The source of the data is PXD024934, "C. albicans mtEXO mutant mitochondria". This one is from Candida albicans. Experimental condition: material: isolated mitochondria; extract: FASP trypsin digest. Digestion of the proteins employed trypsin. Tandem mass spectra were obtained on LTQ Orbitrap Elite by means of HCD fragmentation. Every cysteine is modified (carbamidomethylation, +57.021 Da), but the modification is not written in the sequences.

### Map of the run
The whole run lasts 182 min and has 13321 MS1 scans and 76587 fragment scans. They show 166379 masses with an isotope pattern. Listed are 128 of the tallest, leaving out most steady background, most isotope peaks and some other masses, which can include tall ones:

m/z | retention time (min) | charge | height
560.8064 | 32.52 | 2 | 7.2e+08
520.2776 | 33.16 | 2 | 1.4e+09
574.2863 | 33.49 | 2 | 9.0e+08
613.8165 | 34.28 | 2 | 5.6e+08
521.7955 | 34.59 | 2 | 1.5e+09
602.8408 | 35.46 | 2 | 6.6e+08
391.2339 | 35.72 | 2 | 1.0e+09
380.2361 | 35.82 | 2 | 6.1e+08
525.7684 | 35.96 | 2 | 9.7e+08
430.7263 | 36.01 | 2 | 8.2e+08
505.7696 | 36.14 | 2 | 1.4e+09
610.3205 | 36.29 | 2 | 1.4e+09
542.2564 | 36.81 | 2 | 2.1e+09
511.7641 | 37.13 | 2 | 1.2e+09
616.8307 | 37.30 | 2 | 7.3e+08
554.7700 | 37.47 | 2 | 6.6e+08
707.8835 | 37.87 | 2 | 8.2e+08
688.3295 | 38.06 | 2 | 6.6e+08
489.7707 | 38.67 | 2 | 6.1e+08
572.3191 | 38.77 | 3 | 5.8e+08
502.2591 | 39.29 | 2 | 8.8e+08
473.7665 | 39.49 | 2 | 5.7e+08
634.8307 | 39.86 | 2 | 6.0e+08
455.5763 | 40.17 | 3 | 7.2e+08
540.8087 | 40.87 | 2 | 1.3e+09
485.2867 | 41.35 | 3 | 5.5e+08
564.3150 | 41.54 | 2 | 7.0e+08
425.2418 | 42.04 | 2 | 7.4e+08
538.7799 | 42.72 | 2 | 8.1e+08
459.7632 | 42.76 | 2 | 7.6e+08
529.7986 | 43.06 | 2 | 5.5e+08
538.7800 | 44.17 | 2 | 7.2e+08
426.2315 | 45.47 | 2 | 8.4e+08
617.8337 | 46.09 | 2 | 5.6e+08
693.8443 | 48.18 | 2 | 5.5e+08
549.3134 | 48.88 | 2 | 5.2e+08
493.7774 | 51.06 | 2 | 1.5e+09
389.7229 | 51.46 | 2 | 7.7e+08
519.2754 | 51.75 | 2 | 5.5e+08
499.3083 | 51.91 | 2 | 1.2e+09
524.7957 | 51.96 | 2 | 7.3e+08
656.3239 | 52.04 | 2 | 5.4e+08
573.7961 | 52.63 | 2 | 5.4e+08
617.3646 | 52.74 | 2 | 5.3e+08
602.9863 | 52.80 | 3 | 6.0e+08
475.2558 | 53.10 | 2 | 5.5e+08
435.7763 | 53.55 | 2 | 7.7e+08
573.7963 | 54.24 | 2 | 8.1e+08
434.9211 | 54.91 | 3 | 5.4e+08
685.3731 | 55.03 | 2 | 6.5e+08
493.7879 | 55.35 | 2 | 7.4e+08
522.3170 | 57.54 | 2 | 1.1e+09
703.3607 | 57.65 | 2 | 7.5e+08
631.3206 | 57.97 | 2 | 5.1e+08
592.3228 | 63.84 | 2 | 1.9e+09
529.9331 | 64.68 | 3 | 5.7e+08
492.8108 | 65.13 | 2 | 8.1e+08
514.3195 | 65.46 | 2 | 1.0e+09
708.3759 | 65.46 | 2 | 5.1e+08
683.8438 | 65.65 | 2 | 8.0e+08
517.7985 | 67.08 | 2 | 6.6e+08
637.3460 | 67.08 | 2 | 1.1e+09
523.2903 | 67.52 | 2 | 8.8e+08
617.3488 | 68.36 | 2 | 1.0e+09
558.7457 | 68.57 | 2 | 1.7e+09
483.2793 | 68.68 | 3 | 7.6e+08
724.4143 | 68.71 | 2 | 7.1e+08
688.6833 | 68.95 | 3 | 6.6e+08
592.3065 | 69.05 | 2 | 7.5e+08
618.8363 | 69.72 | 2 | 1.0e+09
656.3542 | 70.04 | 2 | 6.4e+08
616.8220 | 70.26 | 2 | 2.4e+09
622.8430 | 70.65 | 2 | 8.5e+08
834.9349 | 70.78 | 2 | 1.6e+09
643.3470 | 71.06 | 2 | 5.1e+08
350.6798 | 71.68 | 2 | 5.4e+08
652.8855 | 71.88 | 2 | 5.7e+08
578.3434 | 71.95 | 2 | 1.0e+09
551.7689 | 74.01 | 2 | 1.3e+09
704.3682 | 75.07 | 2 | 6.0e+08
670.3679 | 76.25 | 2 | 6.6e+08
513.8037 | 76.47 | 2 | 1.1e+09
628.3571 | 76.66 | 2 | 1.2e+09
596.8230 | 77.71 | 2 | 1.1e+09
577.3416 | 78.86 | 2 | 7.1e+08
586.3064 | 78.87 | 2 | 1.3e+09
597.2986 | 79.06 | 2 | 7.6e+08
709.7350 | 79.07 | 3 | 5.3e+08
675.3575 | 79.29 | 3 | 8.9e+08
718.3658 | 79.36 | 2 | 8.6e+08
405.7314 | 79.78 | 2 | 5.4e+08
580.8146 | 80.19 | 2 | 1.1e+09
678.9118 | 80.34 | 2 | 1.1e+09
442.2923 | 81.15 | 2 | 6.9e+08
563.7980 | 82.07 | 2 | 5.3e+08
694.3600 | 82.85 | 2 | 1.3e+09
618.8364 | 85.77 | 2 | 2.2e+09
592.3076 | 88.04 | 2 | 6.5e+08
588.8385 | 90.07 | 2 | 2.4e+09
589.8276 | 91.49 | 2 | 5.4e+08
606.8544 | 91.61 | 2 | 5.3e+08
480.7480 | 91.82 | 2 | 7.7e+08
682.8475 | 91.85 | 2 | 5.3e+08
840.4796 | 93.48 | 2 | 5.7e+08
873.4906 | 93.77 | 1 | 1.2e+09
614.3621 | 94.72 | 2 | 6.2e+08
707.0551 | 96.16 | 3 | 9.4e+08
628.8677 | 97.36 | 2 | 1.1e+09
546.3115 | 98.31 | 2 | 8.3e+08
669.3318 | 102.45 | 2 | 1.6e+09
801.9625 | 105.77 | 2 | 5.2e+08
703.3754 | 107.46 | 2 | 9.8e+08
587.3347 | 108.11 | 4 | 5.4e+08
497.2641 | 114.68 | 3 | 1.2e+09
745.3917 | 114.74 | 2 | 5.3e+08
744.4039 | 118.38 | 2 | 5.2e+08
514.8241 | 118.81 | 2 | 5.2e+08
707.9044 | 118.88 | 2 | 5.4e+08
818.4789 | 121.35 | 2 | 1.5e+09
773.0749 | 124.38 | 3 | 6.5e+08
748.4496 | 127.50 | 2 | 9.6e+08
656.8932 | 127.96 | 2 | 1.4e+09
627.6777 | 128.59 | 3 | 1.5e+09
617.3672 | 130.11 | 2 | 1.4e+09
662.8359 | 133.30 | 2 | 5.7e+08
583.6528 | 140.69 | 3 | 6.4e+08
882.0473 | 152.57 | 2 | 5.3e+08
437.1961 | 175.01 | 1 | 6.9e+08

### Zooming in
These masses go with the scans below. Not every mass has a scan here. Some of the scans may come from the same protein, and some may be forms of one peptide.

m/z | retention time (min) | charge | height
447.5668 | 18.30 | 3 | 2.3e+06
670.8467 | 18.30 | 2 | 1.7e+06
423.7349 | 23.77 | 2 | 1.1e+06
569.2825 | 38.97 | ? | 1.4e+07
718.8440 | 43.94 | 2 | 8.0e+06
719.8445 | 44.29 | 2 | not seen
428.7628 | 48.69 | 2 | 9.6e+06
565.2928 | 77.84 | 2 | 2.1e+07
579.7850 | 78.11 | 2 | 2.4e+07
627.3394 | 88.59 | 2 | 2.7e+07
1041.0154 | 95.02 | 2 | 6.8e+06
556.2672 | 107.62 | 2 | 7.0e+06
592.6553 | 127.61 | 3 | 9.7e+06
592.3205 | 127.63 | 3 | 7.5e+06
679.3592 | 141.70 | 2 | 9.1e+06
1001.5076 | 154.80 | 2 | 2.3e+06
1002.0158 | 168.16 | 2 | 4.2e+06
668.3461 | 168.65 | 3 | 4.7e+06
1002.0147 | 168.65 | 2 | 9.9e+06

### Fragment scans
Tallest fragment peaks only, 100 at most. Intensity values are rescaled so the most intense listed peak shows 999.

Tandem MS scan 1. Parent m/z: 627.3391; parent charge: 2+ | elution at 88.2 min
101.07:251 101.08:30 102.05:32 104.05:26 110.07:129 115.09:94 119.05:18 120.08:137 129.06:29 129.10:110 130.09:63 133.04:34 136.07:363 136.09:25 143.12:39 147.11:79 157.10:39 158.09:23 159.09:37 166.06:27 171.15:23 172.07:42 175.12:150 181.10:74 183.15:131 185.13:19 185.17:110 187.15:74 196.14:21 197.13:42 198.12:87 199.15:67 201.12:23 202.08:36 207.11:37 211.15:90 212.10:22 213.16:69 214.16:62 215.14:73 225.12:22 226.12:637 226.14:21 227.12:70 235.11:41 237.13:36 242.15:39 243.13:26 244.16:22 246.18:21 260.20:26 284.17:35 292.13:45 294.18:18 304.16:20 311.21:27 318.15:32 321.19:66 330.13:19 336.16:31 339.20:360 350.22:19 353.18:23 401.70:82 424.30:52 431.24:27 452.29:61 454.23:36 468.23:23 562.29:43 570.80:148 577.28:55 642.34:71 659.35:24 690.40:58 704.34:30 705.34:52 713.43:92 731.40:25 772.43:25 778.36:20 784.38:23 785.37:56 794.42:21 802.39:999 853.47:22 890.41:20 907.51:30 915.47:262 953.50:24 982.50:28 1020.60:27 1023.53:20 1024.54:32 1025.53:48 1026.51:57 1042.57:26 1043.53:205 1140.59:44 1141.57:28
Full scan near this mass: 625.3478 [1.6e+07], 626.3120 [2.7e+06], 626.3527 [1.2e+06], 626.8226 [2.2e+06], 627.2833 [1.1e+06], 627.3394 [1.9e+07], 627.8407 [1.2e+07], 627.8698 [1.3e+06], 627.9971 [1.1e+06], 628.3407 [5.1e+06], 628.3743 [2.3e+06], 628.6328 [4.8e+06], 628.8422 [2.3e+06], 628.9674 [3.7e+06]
Interpreted peaks: 175.12 [y1 +R], 304.16 [y2 +E], 577.28 [y4 +SW], 705.34 [y5 +Q], 802.39 [y6 +P], 401.70 [y6^2], 915.47 [y7 +L], 1043.53 [y8 +Q], 1140.59 [y9 +P], 570.80 [y9^2], 211.15 [b2 +LP], 339.20 [b3 +Q], 452.29 [b4 +L], 158.09 [y1-NH3], 784.38 [y6-H2O], 785.37 [y6-NH3], 1025.53 [y8-H2O], 1026.51 [y8-NH3], 562.29 [y9-NH3^2], 321.19 [b3-H2O], 183.15 [a2], 311.21 [a3], 424.30 [a4], 198.12 [internal PQ-CO], 214.16 [internal QL-CO], 226.12 [internal PQ], 242.15 [internal QL], 101.07 [Q immonium], 102.05 [E immonium], 159.09 [W immonium], 227.12 [internal PQ+i]
Match: LPQLPQSWER, 0.99

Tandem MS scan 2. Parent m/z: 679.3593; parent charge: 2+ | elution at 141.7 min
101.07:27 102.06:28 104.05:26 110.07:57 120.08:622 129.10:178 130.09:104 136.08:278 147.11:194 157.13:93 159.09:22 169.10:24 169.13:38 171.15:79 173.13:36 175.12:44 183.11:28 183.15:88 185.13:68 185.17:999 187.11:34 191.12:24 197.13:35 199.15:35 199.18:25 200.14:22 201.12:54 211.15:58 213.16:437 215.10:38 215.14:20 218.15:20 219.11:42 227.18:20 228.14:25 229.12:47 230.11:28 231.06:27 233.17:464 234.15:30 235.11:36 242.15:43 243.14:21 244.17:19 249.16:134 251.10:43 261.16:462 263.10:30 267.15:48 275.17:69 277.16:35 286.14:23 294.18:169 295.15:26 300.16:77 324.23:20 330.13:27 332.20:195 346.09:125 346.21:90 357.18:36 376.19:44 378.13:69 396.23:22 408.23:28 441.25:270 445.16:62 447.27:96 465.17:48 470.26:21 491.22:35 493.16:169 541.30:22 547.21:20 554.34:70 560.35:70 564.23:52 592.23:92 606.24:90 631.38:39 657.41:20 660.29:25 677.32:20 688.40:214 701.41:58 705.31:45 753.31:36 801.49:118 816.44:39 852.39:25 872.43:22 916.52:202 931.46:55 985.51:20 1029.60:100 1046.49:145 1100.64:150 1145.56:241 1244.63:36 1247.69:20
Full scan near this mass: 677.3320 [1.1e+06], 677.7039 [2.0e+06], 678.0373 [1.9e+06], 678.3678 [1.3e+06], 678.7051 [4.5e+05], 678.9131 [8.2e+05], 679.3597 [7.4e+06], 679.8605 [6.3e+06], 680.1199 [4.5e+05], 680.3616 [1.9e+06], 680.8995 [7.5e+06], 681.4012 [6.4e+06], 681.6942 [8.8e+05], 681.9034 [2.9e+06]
Interpreted peaks: 147.11 [y1 +K], 294.18 [y2 +F], 441.25 [y3 +F], 554.34 [y4 +I], 701.41 [y5 +F], 816.44 [y6 +D], 931.46 [y7 +D], 1046.49 [y8 +D], 1145.56 [y9 +V], 1244.63 [y10 +V], 213.16 [b2 +IV], 129.10 [y1-H2O], 130.09 [y1-NH3], 277.16 [y2-NH3], 185.17 [a2], 330.13 [internal VDD], 346.09 [internal DDD], 376.19 [internal DFI], 378.13 [internal DDF], 408.23 [internal FIF], 445.16 [internal VDDD], 491.22 [internal DDFI], 493.16 [internal DDDF], 120.08 [F immonium]
Match: IVVDDDFIFFK, 0.99

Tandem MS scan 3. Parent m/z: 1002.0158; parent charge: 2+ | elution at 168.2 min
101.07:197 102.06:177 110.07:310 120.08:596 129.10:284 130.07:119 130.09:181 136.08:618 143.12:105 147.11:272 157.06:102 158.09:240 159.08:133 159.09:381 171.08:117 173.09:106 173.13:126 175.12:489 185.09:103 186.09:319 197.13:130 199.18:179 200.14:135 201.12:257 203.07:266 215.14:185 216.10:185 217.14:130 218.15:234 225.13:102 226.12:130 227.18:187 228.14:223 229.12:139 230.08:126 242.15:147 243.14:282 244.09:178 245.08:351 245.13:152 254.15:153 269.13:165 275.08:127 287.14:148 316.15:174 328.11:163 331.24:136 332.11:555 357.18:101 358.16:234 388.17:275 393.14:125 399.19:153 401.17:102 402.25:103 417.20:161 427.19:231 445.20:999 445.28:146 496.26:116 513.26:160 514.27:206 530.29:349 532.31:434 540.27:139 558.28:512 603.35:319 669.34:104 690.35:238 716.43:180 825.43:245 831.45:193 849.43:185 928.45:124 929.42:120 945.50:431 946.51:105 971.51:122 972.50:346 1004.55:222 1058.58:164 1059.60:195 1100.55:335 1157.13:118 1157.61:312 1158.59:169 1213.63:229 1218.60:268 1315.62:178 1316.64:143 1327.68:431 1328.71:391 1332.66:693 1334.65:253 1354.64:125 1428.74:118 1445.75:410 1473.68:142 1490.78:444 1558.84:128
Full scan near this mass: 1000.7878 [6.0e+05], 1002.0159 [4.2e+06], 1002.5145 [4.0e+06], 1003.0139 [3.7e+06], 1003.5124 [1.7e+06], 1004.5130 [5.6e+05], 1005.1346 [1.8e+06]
Interpreted peaks: 147.11 [y1 +K], 218.15 [y2 +A], 331.24 [y3 +L], 445.28 [y4 +N], 532.31 [y5 +S], 603.35 [y6 +A], 716.43 [y7 +L], 831.45 [y8 +D], 945.50 [y9 +N], 1058.58 [y10 +L], 1218.60 [y11 +C], 1332.66 [y12 +N], 1445.75 [y13 +I], 1558.84 [y14 +L], 201.12 [b2 +IS], 316.15 [b3 +D], 445.20 [b4 +E], 558.28 [b5 +L], 129.10 [y1-H2O], 130.09 [y1-NH3], 200.14 [y2-H2O], 1315.62 [y12-NH3], 1428.74 [y13-NH3], 427.19 [b4-H2O], 540.27 [b5-H2O], 173.13 [a2], 417.20 [a4], 530.29 [a5], 332.11 [internal SDE], 358.16 [internal DEL], 388.17 [internal INC], 102.06 [E immonium]
Match: ISDELINCLNDLASNLAK, 0.99
Further peaks fit a co-eluting peptide: NATNLYNLQFFFENIR, 2+, precursor 1002.51. Ions: 175.12 [y1], 186.09 [b2], 287.14 [b3], 402.25 [y3], 514.27 [b5], 825.43 [y6], 972.50 [y7], 1100.55 [y8], 1327.68 [y10]

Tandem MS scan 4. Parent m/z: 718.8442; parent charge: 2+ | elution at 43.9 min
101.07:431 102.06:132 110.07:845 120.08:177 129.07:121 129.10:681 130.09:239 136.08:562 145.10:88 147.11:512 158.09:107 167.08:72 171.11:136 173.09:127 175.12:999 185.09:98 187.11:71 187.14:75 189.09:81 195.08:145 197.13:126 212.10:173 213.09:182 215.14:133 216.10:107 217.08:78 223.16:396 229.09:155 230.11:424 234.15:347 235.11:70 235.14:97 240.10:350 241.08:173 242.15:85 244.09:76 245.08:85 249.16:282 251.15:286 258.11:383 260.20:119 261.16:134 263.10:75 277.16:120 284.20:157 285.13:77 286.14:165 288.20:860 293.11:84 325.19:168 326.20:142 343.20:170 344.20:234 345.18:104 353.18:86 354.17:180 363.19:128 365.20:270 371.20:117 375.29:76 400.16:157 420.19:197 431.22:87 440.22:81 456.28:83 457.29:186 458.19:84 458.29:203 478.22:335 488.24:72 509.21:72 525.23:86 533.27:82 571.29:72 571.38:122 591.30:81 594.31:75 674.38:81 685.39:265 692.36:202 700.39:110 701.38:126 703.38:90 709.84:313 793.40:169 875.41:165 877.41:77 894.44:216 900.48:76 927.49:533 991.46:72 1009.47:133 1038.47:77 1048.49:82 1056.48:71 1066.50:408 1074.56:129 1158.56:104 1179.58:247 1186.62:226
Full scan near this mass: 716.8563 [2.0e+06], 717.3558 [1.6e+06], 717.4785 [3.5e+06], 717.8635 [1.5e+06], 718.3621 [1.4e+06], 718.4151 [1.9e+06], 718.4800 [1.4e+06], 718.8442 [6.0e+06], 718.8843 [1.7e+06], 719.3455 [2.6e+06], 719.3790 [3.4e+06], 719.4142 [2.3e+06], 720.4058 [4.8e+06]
Interpreted peaks: 147.11 [y1 +K], 234.15 [y2 +S], 363.19 [y3 +E], 478.22 [y4 +D], 591.30 [y5 +I], 793.40 [y7 +TT], 894.44 [y8 +T], 1009.47 [y9 +D], 1066.50 [y10 +G], 1179.58 [y11 +L], 258.11 [b2 +QE], 371.20 [b3 +L], 129.10 [y1-H2O], 130.09 [y1-NH3], 345.18 [y3-H2O], 991.46 [y9-H2O], 1048.49 [y10-H2O], 240.10 [b2-H2O], 241.08 [b2-NH3], 353.18 [b3-H2O], 354.17 [b3-NH3], 525.23 [b5-H2O], 1056.48 [b10-H2O], 101.07 [a1], 230.11 [a2], 343.20 [a3], 709.84 [p-H2O^2], 286.14 [internal LGD], 431.22 [internal TTID], 102.06 [E immonium]
Match: QELGDTTTIDESK, 0.99

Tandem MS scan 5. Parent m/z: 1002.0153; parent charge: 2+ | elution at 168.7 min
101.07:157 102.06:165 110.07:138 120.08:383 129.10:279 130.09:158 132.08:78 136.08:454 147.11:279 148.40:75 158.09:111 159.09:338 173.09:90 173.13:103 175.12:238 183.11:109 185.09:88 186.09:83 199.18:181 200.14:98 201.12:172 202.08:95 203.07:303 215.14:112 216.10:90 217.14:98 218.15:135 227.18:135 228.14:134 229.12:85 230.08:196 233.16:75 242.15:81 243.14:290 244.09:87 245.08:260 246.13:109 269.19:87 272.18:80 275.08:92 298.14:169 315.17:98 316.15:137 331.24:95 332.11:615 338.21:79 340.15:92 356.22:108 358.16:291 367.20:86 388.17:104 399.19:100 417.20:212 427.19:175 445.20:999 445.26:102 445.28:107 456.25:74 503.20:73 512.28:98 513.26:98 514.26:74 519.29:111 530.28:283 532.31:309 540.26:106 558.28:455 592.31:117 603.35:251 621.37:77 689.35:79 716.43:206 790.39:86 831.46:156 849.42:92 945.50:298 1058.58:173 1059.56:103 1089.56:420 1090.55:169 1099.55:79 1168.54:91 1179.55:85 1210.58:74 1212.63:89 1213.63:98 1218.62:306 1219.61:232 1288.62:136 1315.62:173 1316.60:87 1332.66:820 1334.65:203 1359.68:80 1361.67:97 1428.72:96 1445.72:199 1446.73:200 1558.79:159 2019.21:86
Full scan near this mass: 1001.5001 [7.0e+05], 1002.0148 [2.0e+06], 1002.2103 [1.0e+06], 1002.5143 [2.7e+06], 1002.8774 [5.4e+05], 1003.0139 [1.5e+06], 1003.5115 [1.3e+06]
Same precursor as scan 3. The peaks in common include scan 3's y5, y6, y7, y8, y9, y10, y11 and y12.
Interpreted peaks: 147.11 [y1 +K], 218.15 [y2 +A], 331.24 [y3 +L], 445.28 [y4 +N], 532.31 [y5 +S], 603.35 [y6 +A], 716.43 [y7 +L], 831.46 [y8 +D], 945.50 [y9 +N], 1058.58 [y10 +L], 1218.62 [y11 +C], 1332.66 [y12 +N], 201.12 [b2 +IS], 316.15 [b3 +D], 445.20 [b4 +E], 558.28 [b5 +L], 129.10 [y1-H2O], 130.09 [y1-NH3], 200.14 [y2-H2O], 1315.62 [y12-NH3], 1428.72 [y13-NH3], 183.11 [b2-H2O], 298.14 [b3-H2O], 427.19 [b4-H2O], 540.26 [b5-H2O], 173.13 [a2], 417.20 [a4], 530.28 [a5], 315.17 [internal SNL], 332.11 [internal SDE], 338.21 [internal ELI-H2O], 340.15 [internal DEL-H2O], 356.22 [internal ELI], 358.16 [internal DEL], 388.17 [internal INC], 456.25 [internal LNDL], 503.20 [internal CLND], 102.06 [E immonium]
Match: ISDELINCLNDLASNLAK, 0.99

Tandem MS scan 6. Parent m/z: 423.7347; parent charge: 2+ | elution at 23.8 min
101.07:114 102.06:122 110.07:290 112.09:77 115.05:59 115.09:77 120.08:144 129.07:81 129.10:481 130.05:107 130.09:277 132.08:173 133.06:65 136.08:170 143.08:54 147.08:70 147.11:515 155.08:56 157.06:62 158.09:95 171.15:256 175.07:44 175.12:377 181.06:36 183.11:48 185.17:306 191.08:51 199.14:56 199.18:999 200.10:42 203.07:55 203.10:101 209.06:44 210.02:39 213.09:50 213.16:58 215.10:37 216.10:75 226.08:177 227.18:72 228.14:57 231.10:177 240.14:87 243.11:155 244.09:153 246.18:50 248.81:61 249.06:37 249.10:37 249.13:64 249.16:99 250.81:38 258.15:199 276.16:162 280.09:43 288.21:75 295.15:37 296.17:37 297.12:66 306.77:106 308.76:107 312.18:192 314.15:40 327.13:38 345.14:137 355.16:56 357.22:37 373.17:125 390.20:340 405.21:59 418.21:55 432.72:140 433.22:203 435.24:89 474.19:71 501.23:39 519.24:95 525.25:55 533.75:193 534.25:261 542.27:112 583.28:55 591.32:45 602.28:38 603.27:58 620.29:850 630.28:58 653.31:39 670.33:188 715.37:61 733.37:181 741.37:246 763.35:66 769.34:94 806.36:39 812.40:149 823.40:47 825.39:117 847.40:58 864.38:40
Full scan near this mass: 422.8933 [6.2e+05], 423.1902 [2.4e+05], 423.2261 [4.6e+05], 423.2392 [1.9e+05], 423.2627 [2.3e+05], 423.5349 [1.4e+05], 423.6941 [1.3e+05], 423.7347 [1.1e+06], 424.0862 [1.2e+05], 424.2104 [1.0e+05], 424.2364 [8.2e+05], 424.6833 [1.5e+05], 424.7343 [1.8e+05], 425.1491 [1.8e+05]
Interpreted peaks: 147.11 [y1 +K], 276.16 [y2 +E], 390.20 [y3 +N], 519.24 [y4 +E], 620.29 [y5 +T], 733.37 [y6 +I], 227.18 [b2 +LI], 129.10 [y1-H2O], 130.09 [y1-NH3], 258.15 [y2-H2O], 373.17 [y3-NH3], 501.23 [y4-H2O], 602.28 [y5-H2O], 603.27 [y5-NH3], 715.37 [y6-H2O], 199.18 [a2], 327.13 [internal TEN-H2O], 345.14 [internal TEN], 474.19 [internal TENE], 102.06 [E immonium]
Match: LITENEK, 0.98

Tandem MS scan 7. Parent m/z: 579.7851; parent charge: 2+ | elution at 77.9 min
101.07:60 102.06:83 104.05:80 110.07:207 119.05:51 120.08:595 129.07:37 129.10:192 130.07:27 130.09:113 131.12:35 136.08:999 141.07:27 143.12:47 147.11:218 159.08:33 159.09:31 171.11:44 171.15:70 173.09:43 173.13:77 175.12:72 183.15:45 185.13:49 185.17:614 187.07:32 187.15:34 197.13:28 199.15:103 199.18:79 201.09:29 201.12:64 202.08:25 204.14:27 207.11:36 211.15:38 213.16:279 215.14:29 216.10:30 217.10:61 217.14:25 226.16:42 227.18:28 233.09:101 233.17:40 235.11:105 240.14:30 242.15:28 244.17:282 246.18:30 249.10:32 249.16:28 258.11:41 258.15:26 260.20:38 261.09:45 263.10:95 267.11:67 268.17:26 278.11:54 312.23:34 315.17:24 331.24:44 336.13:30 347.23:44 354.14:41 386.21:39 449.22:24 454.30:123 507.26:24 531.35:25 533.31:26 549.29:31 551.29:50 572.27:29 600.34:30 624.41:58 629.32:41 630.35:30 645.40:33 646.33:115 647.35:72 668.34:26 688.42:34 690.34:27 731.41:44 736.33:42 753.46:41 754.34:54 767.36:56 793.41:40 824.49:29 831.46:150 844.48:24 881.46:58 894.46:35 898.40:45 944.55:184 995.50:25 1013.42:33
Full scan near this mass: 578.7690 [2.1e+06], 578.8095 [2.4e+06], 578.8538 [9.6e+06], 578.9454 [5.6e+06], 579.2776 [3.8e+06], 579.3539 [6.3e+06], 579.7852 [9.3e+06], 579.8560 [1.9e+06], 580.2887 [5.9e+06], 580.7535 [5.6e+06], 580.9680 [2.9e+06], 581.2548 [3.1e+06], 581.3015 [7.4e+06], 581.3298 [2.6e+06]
Interpreted peaks: 147.11 [y1 +K], 246.18 [y2 +V], 347.23 [y3 +T], 533.31 [y4 +W], 881.46 [y7 +SFN], 995.50 [y8 +N], 278.11 [b2 +YN], 129.10 [y1-H2O], 130.09 [y1-NH3], 261.09 [b2-NH3], 120.08 [F immonium], 136.08 [Y immonium], 159.09 [W immonium]
Match: YNSFNWTVK, 0.99
Further peaks fit a co-eluting peptide: VILGENSLAIK, 2+, precursor 578.85. Ions: 213.16 [b2], 260.20 [y2], 531.35 [y5], 645.40 [y6], 831.46 [y8], 944.55 [y9]

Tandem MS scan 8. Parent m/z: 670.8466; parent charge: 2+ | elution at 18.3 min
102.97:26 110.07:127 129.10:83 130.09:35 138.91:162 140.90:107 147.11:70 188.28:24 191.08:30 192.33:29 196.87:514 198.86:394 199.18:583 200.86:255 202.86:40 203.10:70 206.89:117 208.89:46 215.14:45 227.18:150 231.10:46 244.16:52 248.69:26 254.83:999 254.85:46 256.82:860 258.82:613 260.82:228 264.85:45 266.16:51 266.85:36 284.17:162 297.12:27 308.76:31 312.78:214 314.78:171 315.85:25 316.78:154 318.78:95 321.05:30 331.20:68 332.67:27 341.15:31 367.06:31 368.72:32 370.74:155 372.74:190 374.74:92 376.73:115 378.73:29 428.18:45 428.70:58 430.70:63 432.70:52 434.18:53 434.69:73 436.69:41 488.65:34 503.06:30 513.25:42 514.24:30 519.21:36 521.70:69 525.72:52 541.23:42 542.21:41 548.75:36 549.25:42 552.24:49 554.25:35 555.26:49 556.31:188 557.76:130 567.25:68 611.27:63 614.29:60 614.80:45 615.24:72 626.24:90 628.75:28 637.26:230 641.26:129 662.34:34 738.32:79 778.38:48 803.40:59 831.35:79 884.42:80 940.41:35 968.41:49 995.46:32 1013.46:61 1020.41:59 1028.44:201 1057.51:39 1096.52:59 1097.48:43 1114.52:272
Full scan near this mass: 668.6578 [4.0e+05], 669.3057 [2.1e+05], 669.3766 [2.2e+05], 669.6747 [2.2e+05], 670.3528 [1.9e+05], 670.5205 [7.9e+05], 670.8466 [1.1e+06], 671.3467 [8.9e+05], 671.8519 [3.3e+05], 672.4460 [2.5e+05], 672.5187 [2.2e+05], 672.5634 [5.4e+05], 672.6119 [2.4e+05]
Relative to scan 6, the neutral mass is about 494.22 Da heavier. The peaks in common include that scan's b2 and y1. Shifted by that mass: scan 6's y3 to 884.42 (y7 here), y4 to 1013.46 (y8 here), y5 to 1114.52 (y9 here).
Interpreted peaks: 147.11 [y1 +K], 284.17 [y2 +H], 513.25 [y4 +ND], 884.42 [y7 +NEK], 1013.46 [y8 +E], 1114.52 [y9 +T], 557.76 [y9^2], 227.18 [b2 +LI], 129.10 [y1-H2O], 130.09 [y1-NH3], 266.16 [y2-H2O], 995.46 [y8-H2O], 1097.48 [y9-NH3], 548.75 [y9-H2O^2], 549.25 [y9-NH3^2], 199.18 [a2], 110.07 [H immonium]
Match: LITENEKNDHK, 0.99

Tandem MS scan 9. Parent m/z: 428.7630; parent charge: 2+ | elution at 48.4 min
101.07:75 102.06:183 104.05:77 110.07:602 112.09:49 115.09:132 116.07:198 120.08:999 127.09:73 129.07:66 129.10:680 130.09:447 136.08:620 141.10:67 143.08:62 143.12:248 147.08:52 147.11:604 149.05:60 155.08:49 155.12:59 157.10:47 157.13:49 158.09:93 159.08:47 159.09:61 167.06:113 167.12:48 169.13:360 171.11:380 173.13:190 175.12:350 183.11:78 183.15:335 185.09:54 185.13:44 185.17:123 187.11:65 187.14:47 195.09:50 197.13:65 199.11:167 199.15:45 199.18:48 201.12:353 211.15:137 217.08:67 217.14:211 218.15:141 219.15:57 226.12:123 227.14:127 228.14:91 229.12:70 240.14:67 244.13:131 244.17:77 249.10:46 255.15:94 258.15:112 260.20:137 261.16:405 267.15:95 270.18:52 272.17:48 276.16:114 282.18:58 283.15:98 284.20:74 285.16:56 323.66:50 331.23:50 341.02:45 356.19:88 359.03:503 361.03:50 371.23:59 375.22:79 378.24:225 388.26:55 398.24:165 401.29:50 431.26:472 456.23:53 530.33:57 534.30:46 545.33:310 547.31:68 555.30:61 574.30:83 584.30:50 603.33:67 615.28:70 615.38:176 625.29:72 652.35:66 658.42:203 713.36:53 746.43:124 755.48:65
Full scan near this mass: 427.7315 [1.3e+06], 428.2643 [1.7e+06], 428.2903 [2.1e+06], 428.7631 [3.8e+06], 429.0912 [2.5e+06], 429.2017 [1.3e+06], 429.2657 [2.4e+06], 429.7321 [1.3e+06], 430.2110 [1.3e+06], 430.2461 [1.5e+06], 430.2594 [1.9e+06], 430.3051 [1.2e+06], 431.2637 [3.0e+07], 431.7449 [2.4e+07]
Interpreted peaks: 147.11 [y1 +K], 276.16 [y2 +E], 545.33 [y5 +GLV], 658.42 [y6 +I], 755.48 [y7 +P], 378.24 [y7^2], 199.11 [b2 +TP], 129.10 [y1-H2O], 130.09 [y1-NH3], 258.15 [y2-H2O], 171.11 [a2], 284.20 [a3], 102.06 [E immonium]
Match: TPIGLVEK, 0.99

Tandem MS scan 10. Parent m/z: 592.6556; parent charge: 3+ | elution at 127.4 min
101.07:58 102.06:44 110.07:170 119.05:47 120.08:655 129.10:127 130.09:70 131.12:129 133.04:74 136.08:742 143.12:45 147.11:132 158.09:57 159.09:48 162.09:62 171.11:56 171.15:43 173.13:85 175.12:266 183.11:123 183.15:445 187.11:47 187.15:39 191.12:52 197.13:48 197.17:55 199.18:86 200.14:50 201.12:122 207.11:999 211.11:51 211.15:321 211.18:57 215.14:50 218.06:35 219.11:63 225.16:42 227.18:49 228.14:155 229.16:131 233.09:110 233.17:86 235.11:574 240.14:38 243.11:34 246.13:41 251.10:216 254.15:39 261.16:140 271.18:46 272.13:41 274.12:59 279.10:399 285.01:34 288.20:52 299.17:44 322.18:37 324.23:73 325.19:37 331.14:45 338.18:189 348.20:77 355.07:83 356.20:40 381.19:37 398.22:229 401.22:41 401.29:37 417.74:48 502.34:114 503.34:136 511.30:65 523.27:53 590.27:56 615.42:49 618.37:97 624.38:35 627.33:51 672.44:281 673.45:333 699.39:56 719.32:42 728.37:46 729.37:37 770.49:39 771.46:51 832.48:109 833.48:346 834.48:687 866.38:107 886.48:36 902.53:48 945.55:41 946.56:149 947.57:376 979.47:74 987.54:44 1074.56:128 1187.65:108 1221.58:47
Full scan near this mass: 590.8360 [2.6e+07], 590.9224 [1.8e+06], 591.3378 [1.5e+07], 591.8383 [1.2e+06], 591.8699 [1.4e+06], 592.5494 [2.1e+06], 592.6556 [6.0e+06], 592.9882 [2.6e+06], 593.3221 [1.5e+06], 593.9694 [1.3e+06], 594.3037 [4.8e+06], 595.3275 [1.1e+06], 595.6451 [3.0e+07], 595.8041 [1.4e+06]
Interpreted peaks: 147.11 [y1 +K], 261.16 [y2 +N], 398.22 [y3 +H], 511.30 [y4 +I], 624.38 [y5 +L], 771.46 [y6 +F], 886.48 [y7 +D], 987.54 [y8 +T], 1074.56 [y9 +S], 1187.65 [y10 +L], 699.39 [y12^2 +PI], 279.10 [b2 +YD], 129.10 [y1-H2O], 130.09 [y1-NH3], 381.19 [y3-NH3], 251.10 [a2], 324.23 [internal PIL], 110.07 [H immonium], 120.08 [F immonium], 136.08 [Y immonium]
Match: YDVPILSTDFLIHNK isolated at M+1, 0.99

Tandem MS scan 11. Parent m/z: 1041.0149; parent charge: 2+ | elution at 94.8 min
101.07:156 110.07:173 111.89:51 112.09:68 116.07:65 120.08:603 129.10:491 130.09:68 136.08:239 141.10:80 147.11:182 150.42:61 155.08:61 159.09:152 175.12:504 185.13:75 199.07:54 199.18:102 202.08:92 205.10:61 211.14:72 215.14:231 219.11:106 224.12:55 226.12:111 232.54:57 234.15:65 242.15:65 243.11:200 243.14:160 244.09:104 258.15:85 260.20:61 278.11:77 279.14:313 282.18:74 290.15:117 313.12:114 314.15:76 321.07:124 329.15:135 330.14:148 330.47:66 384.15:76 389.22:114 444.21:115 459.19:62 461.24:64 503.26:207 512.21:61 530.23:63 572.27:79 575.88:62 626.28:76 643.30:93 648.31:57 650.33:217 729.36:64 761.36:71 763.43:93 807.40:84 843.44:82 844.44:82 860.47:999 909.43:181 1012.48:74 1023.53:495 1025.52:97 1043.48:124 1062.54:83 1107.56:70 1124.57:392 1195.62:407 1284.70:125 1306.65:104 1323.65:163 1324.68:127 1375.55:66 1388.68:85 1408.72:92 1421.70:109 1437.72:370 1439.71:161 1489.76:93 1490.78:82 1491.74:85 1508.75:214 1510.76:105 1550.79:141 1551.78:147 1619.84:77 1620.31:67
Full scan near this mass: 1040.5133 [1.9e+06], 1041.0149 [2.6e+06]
Interpreted peaks: 175.12 [y1 +R], 290.15 [y2 +D], 389.22 [y3 +V], 503.26 [y4 +N], 650.33 [y5 +F], 860.47 [y7 +PL], 1023.53 [y8 +Y], 1124.57 [y9 +T], 1195.62 [y10 +A], 1437.72 [y12 +NQ], 1508.75 [y13 +A], 243.14 [b2 +IE], 444.21 [b4 +SN], 572.27 [b5 +Q], 643.30 [b6 +A], 843.44 [y7-NH3], 1107.56 [y9-NH3], 1306.65 [y11-NH3], 1491.74 [y13-NH3], 626.28 [b6-NH3], 215.14 [a2], 202.08 [internal SN], 211.14 [internal PL], 243.11 [internal NQ], 314.15 [internal NQA], 329.15 [internal NVD], 330.14 [internal SNQ], 459.19 [internal ESNQ], 101.07 [Q immonium], 112.09 [R-NH3 immonium], 120.08 [F immonium], 136.08 [Y immonium], 844.44 [y7-NH3+i]
Match: IESNQANQATYPLFNVDR isolated at M+1, 0.99

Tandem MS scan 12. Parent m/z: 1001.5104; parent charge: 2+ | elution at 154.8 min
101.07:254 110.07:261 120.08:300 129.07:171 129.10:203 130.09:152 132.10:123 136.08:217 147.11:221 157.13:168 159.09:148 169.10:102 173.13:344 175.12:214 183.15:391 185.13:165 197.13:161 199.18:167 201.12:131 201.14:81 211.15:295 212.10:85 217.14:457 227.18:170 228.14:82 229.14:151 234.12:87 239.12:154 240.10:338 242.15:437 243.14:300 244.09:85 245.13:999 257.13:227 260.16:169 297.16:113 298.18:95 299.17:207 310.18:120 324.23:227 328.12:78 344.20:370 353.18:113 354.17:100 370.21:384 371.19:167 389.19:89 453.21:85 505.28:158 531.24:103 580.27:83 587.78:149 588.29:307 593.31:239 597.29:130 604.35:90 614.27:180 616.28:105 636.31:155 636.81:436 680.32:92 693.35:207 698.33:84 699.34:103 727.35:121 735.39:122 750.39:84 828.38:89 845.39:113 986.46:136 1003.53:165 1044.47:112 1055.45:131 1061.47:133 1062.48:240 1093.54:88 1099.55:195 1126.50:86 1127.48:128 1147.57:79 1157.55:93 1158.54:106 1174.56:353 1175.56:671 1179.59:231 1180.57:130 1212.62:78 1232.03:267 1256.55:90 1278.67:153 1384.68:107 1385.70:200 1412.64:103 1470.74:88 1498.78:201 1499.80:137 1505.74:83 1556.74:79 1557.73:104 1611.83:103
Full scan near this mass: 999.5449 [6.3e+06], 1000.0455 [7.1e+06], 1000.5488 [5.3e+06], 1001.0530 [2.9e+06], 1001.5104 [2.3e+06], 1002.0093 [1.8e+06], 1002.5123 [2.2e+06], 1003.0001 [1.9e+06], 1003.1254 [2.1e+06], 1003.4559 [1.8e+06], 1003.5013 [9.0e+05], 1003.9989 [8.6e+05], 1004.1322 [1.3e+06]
Interpreted peaks: 175.12 [y1 +R], 453.21 [y3 +YD], 616.28 [y4 +Y], 986.46 [y7 +QEL], 1099.55 [y8 +L], 185.13 [b2 +AI], 299.17 [b3 +N], 157.13 [a2], 101.07 [Q immonium], 120.08 [F immonium], 136.08 [Y immonium]
Match: AINFSEQILQELYYDR, 0.90

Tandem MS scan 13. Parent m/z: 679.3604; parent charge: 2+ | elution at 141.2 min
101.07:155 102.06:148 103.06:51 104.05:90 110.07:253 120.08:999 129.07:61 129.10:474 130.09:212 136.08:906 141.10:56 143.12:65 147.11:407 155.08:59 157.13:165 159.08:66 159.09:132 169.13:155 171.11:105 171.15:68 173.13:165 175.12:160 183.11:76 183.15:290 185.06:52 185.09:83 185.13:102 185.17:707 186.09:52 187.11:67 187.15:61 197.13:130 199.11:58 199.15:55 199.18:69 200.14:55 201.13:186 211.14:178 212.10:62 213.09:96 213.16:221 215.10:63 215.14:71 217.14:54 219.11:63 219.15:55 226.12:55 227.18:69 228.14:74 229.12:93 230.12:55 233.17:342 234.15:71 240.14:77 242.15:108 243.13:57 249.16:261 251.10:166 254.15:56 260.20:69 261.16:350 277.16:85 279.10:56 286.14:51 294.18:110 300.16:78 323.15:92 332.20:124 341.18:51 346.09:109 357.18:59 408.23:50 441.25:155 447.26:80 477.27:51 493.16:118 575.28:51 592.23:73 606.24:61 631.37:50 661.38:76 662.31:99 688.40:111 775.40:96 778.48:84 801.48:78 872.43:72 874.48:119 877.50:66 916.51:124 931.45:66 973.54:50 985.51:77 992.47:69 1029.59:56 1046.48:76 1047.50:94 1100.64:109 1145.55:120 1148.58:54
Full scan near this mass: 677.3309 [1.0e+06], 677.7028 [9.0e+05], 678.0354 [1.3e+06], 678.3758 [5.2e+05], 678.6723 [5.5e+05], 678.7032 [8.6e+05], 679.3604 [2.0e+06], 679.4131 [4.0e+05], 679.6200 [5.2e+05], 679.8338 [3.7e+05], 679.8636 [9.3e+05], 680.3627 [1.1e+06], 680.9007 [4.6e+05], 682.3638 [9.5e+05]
Same precursor as scan 2. Shared peaks include scan 2's b2, y1, y2, y3, y7, y8 and y9.
Interpreted peaks: 147.11 [y1 +K], 294.18 [y2 +F], 441.25 [y3 +F], 931.45 [y7], 1046.48 [y8 +D], 1145.55 [y9 +V], 213.16 [b2 +IV], 129.10 [y1-H2O], 130.09 [y1-NH3], 277.16 [y2-NH3], 185.17 [a2], 346.09 [internal DDD], 408.23 [internal FIF], 493.16 [internal DDDF], 120.08 [F immonium]
Match: IVVDDDFIFFK, 0.99

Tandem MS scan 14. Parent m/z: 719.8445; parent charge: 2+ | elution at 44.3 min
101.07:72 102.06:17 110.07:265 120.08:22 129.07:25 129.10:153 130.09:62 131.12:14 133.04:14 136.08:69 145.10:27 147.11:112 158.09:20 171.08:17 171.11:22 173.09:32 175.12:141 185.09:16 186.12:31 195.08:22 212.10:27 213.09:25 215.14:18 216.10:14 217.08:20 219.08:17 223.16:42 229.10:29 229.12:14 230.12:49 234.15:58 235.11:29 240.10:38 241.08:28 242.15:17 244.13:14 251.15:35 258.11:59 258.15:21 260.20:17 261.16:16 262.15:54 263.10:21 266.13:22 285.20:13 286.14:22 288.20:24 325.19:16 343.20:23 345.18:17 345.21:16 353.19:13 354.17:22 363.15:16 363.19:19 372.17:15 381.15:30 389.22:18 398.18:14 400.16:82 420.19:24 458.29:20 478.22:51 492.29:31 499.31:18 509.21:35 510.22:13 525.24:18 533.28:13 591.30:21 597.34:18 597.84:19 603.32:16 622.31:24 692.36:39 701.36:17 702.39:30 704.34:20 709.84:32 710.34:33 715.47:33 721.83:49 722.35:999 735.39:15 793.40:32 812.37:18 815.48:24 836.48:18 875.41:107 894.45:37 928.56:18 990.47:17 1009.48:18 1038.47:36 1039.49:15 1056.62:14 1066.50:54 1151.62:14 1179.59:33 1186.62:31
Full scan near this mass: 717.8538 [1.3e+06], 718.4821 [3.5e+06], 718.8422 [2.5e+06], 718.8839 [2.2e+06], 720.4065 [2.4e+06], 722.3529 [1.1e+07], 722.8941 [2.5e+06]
Interpreted peaks: 147.11 [y1 +K], 234.15 [y2 +S], 363.19 [y3 +E], 478.22 [y4 +D], 591.30 [y5 +I], 692.36 [y6 +T], 793.40 [y7 +T], 894.45 [y8 +T], 1009.48 [y9 +D], 1066.50 [y10 +G], 1179.59 [y11 +L], 258.11 [b2 +QE], 129.10 [y1-H2O], 130.09 [y1-NH3], 345.18 [y3-H2O], 240.10 [b2-H2O], 241.08 [b2-NH3], 353.19 [b3-H2O], 354.17 [b3-NH3], 525.24 [b5-H2O], 101.07 [a1], 230.12 [a2], 343.20 [a3], 709.84 [p-H2O^2], 286.14 [internal LGD], 102.06 [E immonium], 710.34 [p-H2O^2+i]
Match: QELGDTTTIDESK isolated at M+2, 0.99

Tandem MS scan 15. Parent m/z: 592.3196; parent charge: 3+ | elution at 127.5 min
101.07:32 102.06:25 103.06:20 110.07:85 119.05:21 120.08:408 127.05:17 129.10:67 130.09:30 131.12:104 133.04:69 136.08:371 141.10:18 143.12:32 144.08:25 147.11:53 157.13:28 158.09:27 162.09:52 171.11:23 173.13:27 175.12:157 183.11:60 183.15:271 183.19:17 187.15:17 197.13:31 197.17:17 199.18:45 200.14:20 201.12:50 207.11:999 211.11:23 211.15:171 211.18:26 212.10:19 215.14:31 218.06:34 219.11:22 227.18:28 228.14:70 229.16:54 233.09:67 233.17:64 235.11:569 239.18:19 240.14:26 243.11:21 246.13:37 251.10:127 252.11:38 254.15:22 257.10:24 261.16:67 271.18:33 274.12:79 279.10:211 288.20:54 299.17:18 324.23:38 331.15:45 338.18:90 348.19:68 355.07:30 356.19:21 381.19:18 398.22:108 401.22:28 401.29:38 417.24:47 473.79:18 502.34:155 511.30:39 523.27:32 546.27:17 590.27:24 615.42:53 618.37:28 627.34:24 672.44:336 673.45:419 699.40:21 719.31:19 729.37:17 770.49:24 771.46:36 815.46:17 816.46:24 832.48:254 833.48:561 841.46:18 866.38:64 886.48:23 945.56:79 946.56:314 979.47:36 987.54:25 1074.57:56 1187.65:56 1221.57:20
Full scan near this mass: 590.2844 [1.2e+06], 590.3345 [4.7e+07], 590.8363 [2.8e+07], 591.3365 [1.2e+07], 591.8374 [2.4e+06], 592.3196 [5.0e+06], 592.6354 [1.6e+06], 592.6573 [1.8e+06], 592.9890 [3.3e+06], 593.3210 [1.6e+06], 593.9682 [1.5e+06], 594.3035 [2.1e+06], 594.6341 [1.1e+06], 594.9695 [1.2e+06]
Interpreted peaks: 147.11 [y1 +K], 261.16 [y2 +N], 398.22 [y3 +H], 511.30 [y4 +I], 771.46 [y6 +FL], 886.48 [y7 +D], 987.54 [y8 +T], 1074.57 [y9 +S], 1187.65 [y10 +L], 699.40 [y12^2 +PI], 279.10 [b2 +YD], 129.10 [y1-H2O], 130.09 [y1-NH3], 381.19 [y3-NH3], 251.10 [a2], 324.23 [internal PIL], 627.34 [internal PILSTD], 110.07 [H immonium], 120.08 [F immonium], 136.08 [Y immonium]
Match: YDVPILSTDFLIHNK, 0.99

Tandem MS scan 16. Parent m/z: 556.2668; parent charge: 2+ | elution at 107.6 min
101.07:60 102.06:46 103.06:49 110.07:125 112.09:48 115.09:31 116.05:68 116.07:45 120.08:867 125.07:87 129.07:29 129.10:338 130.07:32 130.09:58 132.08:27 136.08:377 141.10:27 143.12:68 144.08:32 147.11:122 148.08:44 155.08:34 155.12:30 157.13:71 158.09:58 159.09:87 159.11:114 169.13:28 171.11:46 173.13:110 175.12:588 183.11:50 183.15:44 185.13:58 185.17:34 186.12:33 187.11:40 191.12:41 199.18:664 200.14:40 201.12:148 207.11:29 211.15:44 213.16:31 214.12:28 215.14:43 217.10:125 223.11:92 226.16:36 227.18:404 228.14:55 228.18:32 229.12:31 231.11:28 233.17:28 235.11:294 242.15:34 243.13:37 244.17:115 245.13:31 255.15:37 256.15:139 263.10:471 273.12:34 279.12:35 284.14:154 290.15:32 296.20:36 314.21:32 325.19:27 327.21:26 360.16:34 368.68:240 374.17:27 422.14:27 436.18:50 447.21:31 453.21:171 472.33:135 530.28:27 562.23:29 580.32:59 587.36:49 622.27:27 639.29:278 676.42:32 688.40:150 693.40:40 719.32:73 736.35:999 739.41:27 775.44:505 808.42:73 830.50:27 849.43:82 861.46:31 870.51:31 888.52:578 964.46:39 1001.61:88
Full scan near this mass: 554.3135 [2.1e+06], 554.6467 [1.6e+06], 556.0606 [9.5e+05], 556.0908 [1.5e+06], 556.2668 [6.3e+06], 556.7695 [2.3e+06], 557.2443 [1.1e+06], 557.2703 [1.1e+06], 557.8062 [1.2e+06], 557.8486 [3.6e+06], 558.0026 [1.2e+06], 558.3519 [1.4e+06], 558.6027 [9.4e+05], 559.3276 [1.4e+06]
Interpreted peaks: 175.12 [y1 +R], 290.15 [y2 +D], 453.21 [y3 +Y], 639.29 [y4 +W], 736.35 [y5 +P], 368.68 [y5^2], 849.43 [y6 +I], 964.46 [y7 +D], 263.10 [b2 +FD], 158.09 [y1-NH3], 273.12 [y2-NH3], 436.18 [y3-NH3], 622.27 [y4-NH3], 719.32 [y5-NH3], 235.11 [a2], 183.15 [internal IP-CO], 201.12 [internal DI-CO], 211.15 [internal IP], 229.12 [internal DI], 256.15 [internal PW-CO], 284.14 [internal PW], 447.21 [internal PWY], 562.23 [internal PWYD], 112.09 [R-NH3 immonium], 120.08 [F immonium], 136.08 [Y immonium], 159.09 [W immonium]
Match: FDIPWYDR, 0.99

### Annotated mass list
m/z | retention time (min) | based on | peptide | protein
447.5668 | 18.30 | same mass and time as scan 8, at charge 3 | LITENEKNDHK | HIG1 domain-containing protein (Q5AJA1)
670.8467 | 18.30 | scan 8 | LITENEKNDHK | HIG1 domain-containing protein (Q5AJA1)
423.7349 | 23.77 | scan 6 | LITENEK | HIG1 domain-containing protein (Q5AJA1)
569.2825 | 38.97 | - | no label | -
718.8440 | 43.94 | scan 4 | QELGDTTTIDESK | NUE2
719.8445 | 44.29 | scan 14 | QELGDTTTIDESK isolated at M+2 | NUE2
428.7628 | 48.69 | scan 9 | TPIGLVEK | NUE2
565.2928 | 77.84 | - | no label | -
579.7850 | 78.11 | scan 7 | YNSFNWTVK | HIG1 domain-containing protein (Q5AJA1)
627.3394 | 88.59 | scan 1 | LPQLPQSWER | HIG1 domain-containing protein (Q5AJA1)
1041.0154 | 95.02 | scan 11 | IESNQANQATYPLFNVDR isolated at M+1 | NUE2
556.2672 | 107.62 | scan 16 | FDIPWYDR | NUE2
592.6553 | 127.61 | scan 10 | YDVPILSTDFLIHNK isolated at M+1 | NUE2
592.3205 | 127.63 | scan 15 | YDVPILSTDFLIHNK | NUE2
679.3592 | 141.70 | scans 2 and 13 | IVVDDDFIFFK | NUE2
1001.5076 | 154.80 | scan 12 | AINFSEQILQELYYDR | NUE2
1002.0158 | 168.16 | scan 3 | ISDELINCLNDLASNLAK | NUE2
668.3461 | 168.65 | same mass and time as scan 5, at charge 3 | ISDELINCLNDLASNLAK | NUE2
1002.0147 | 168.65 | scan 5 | ISDELINCLNDLASNLAK | NUE2

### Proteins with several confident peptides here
- Scans 1, 6, 7 and 8: 4 peptides of HIG1 domain-containing protein (CAALFM_C301540WA, Q5AJA1). These scans cover residues 3-13, 46-54 and 178-187 of its 195 residues.
- Scans 2, 3, 4, 5, 9, 10, 11, 12, 13, 14, 15 and 16: 8 peptides of Uncharacterized protein (NUE2, A0A1D8PD60). These scans cover residues 145-157, 162-176, 211-221, 277-294, 332-349, 376-391, 440-447 and 460-467 of its 502 residues.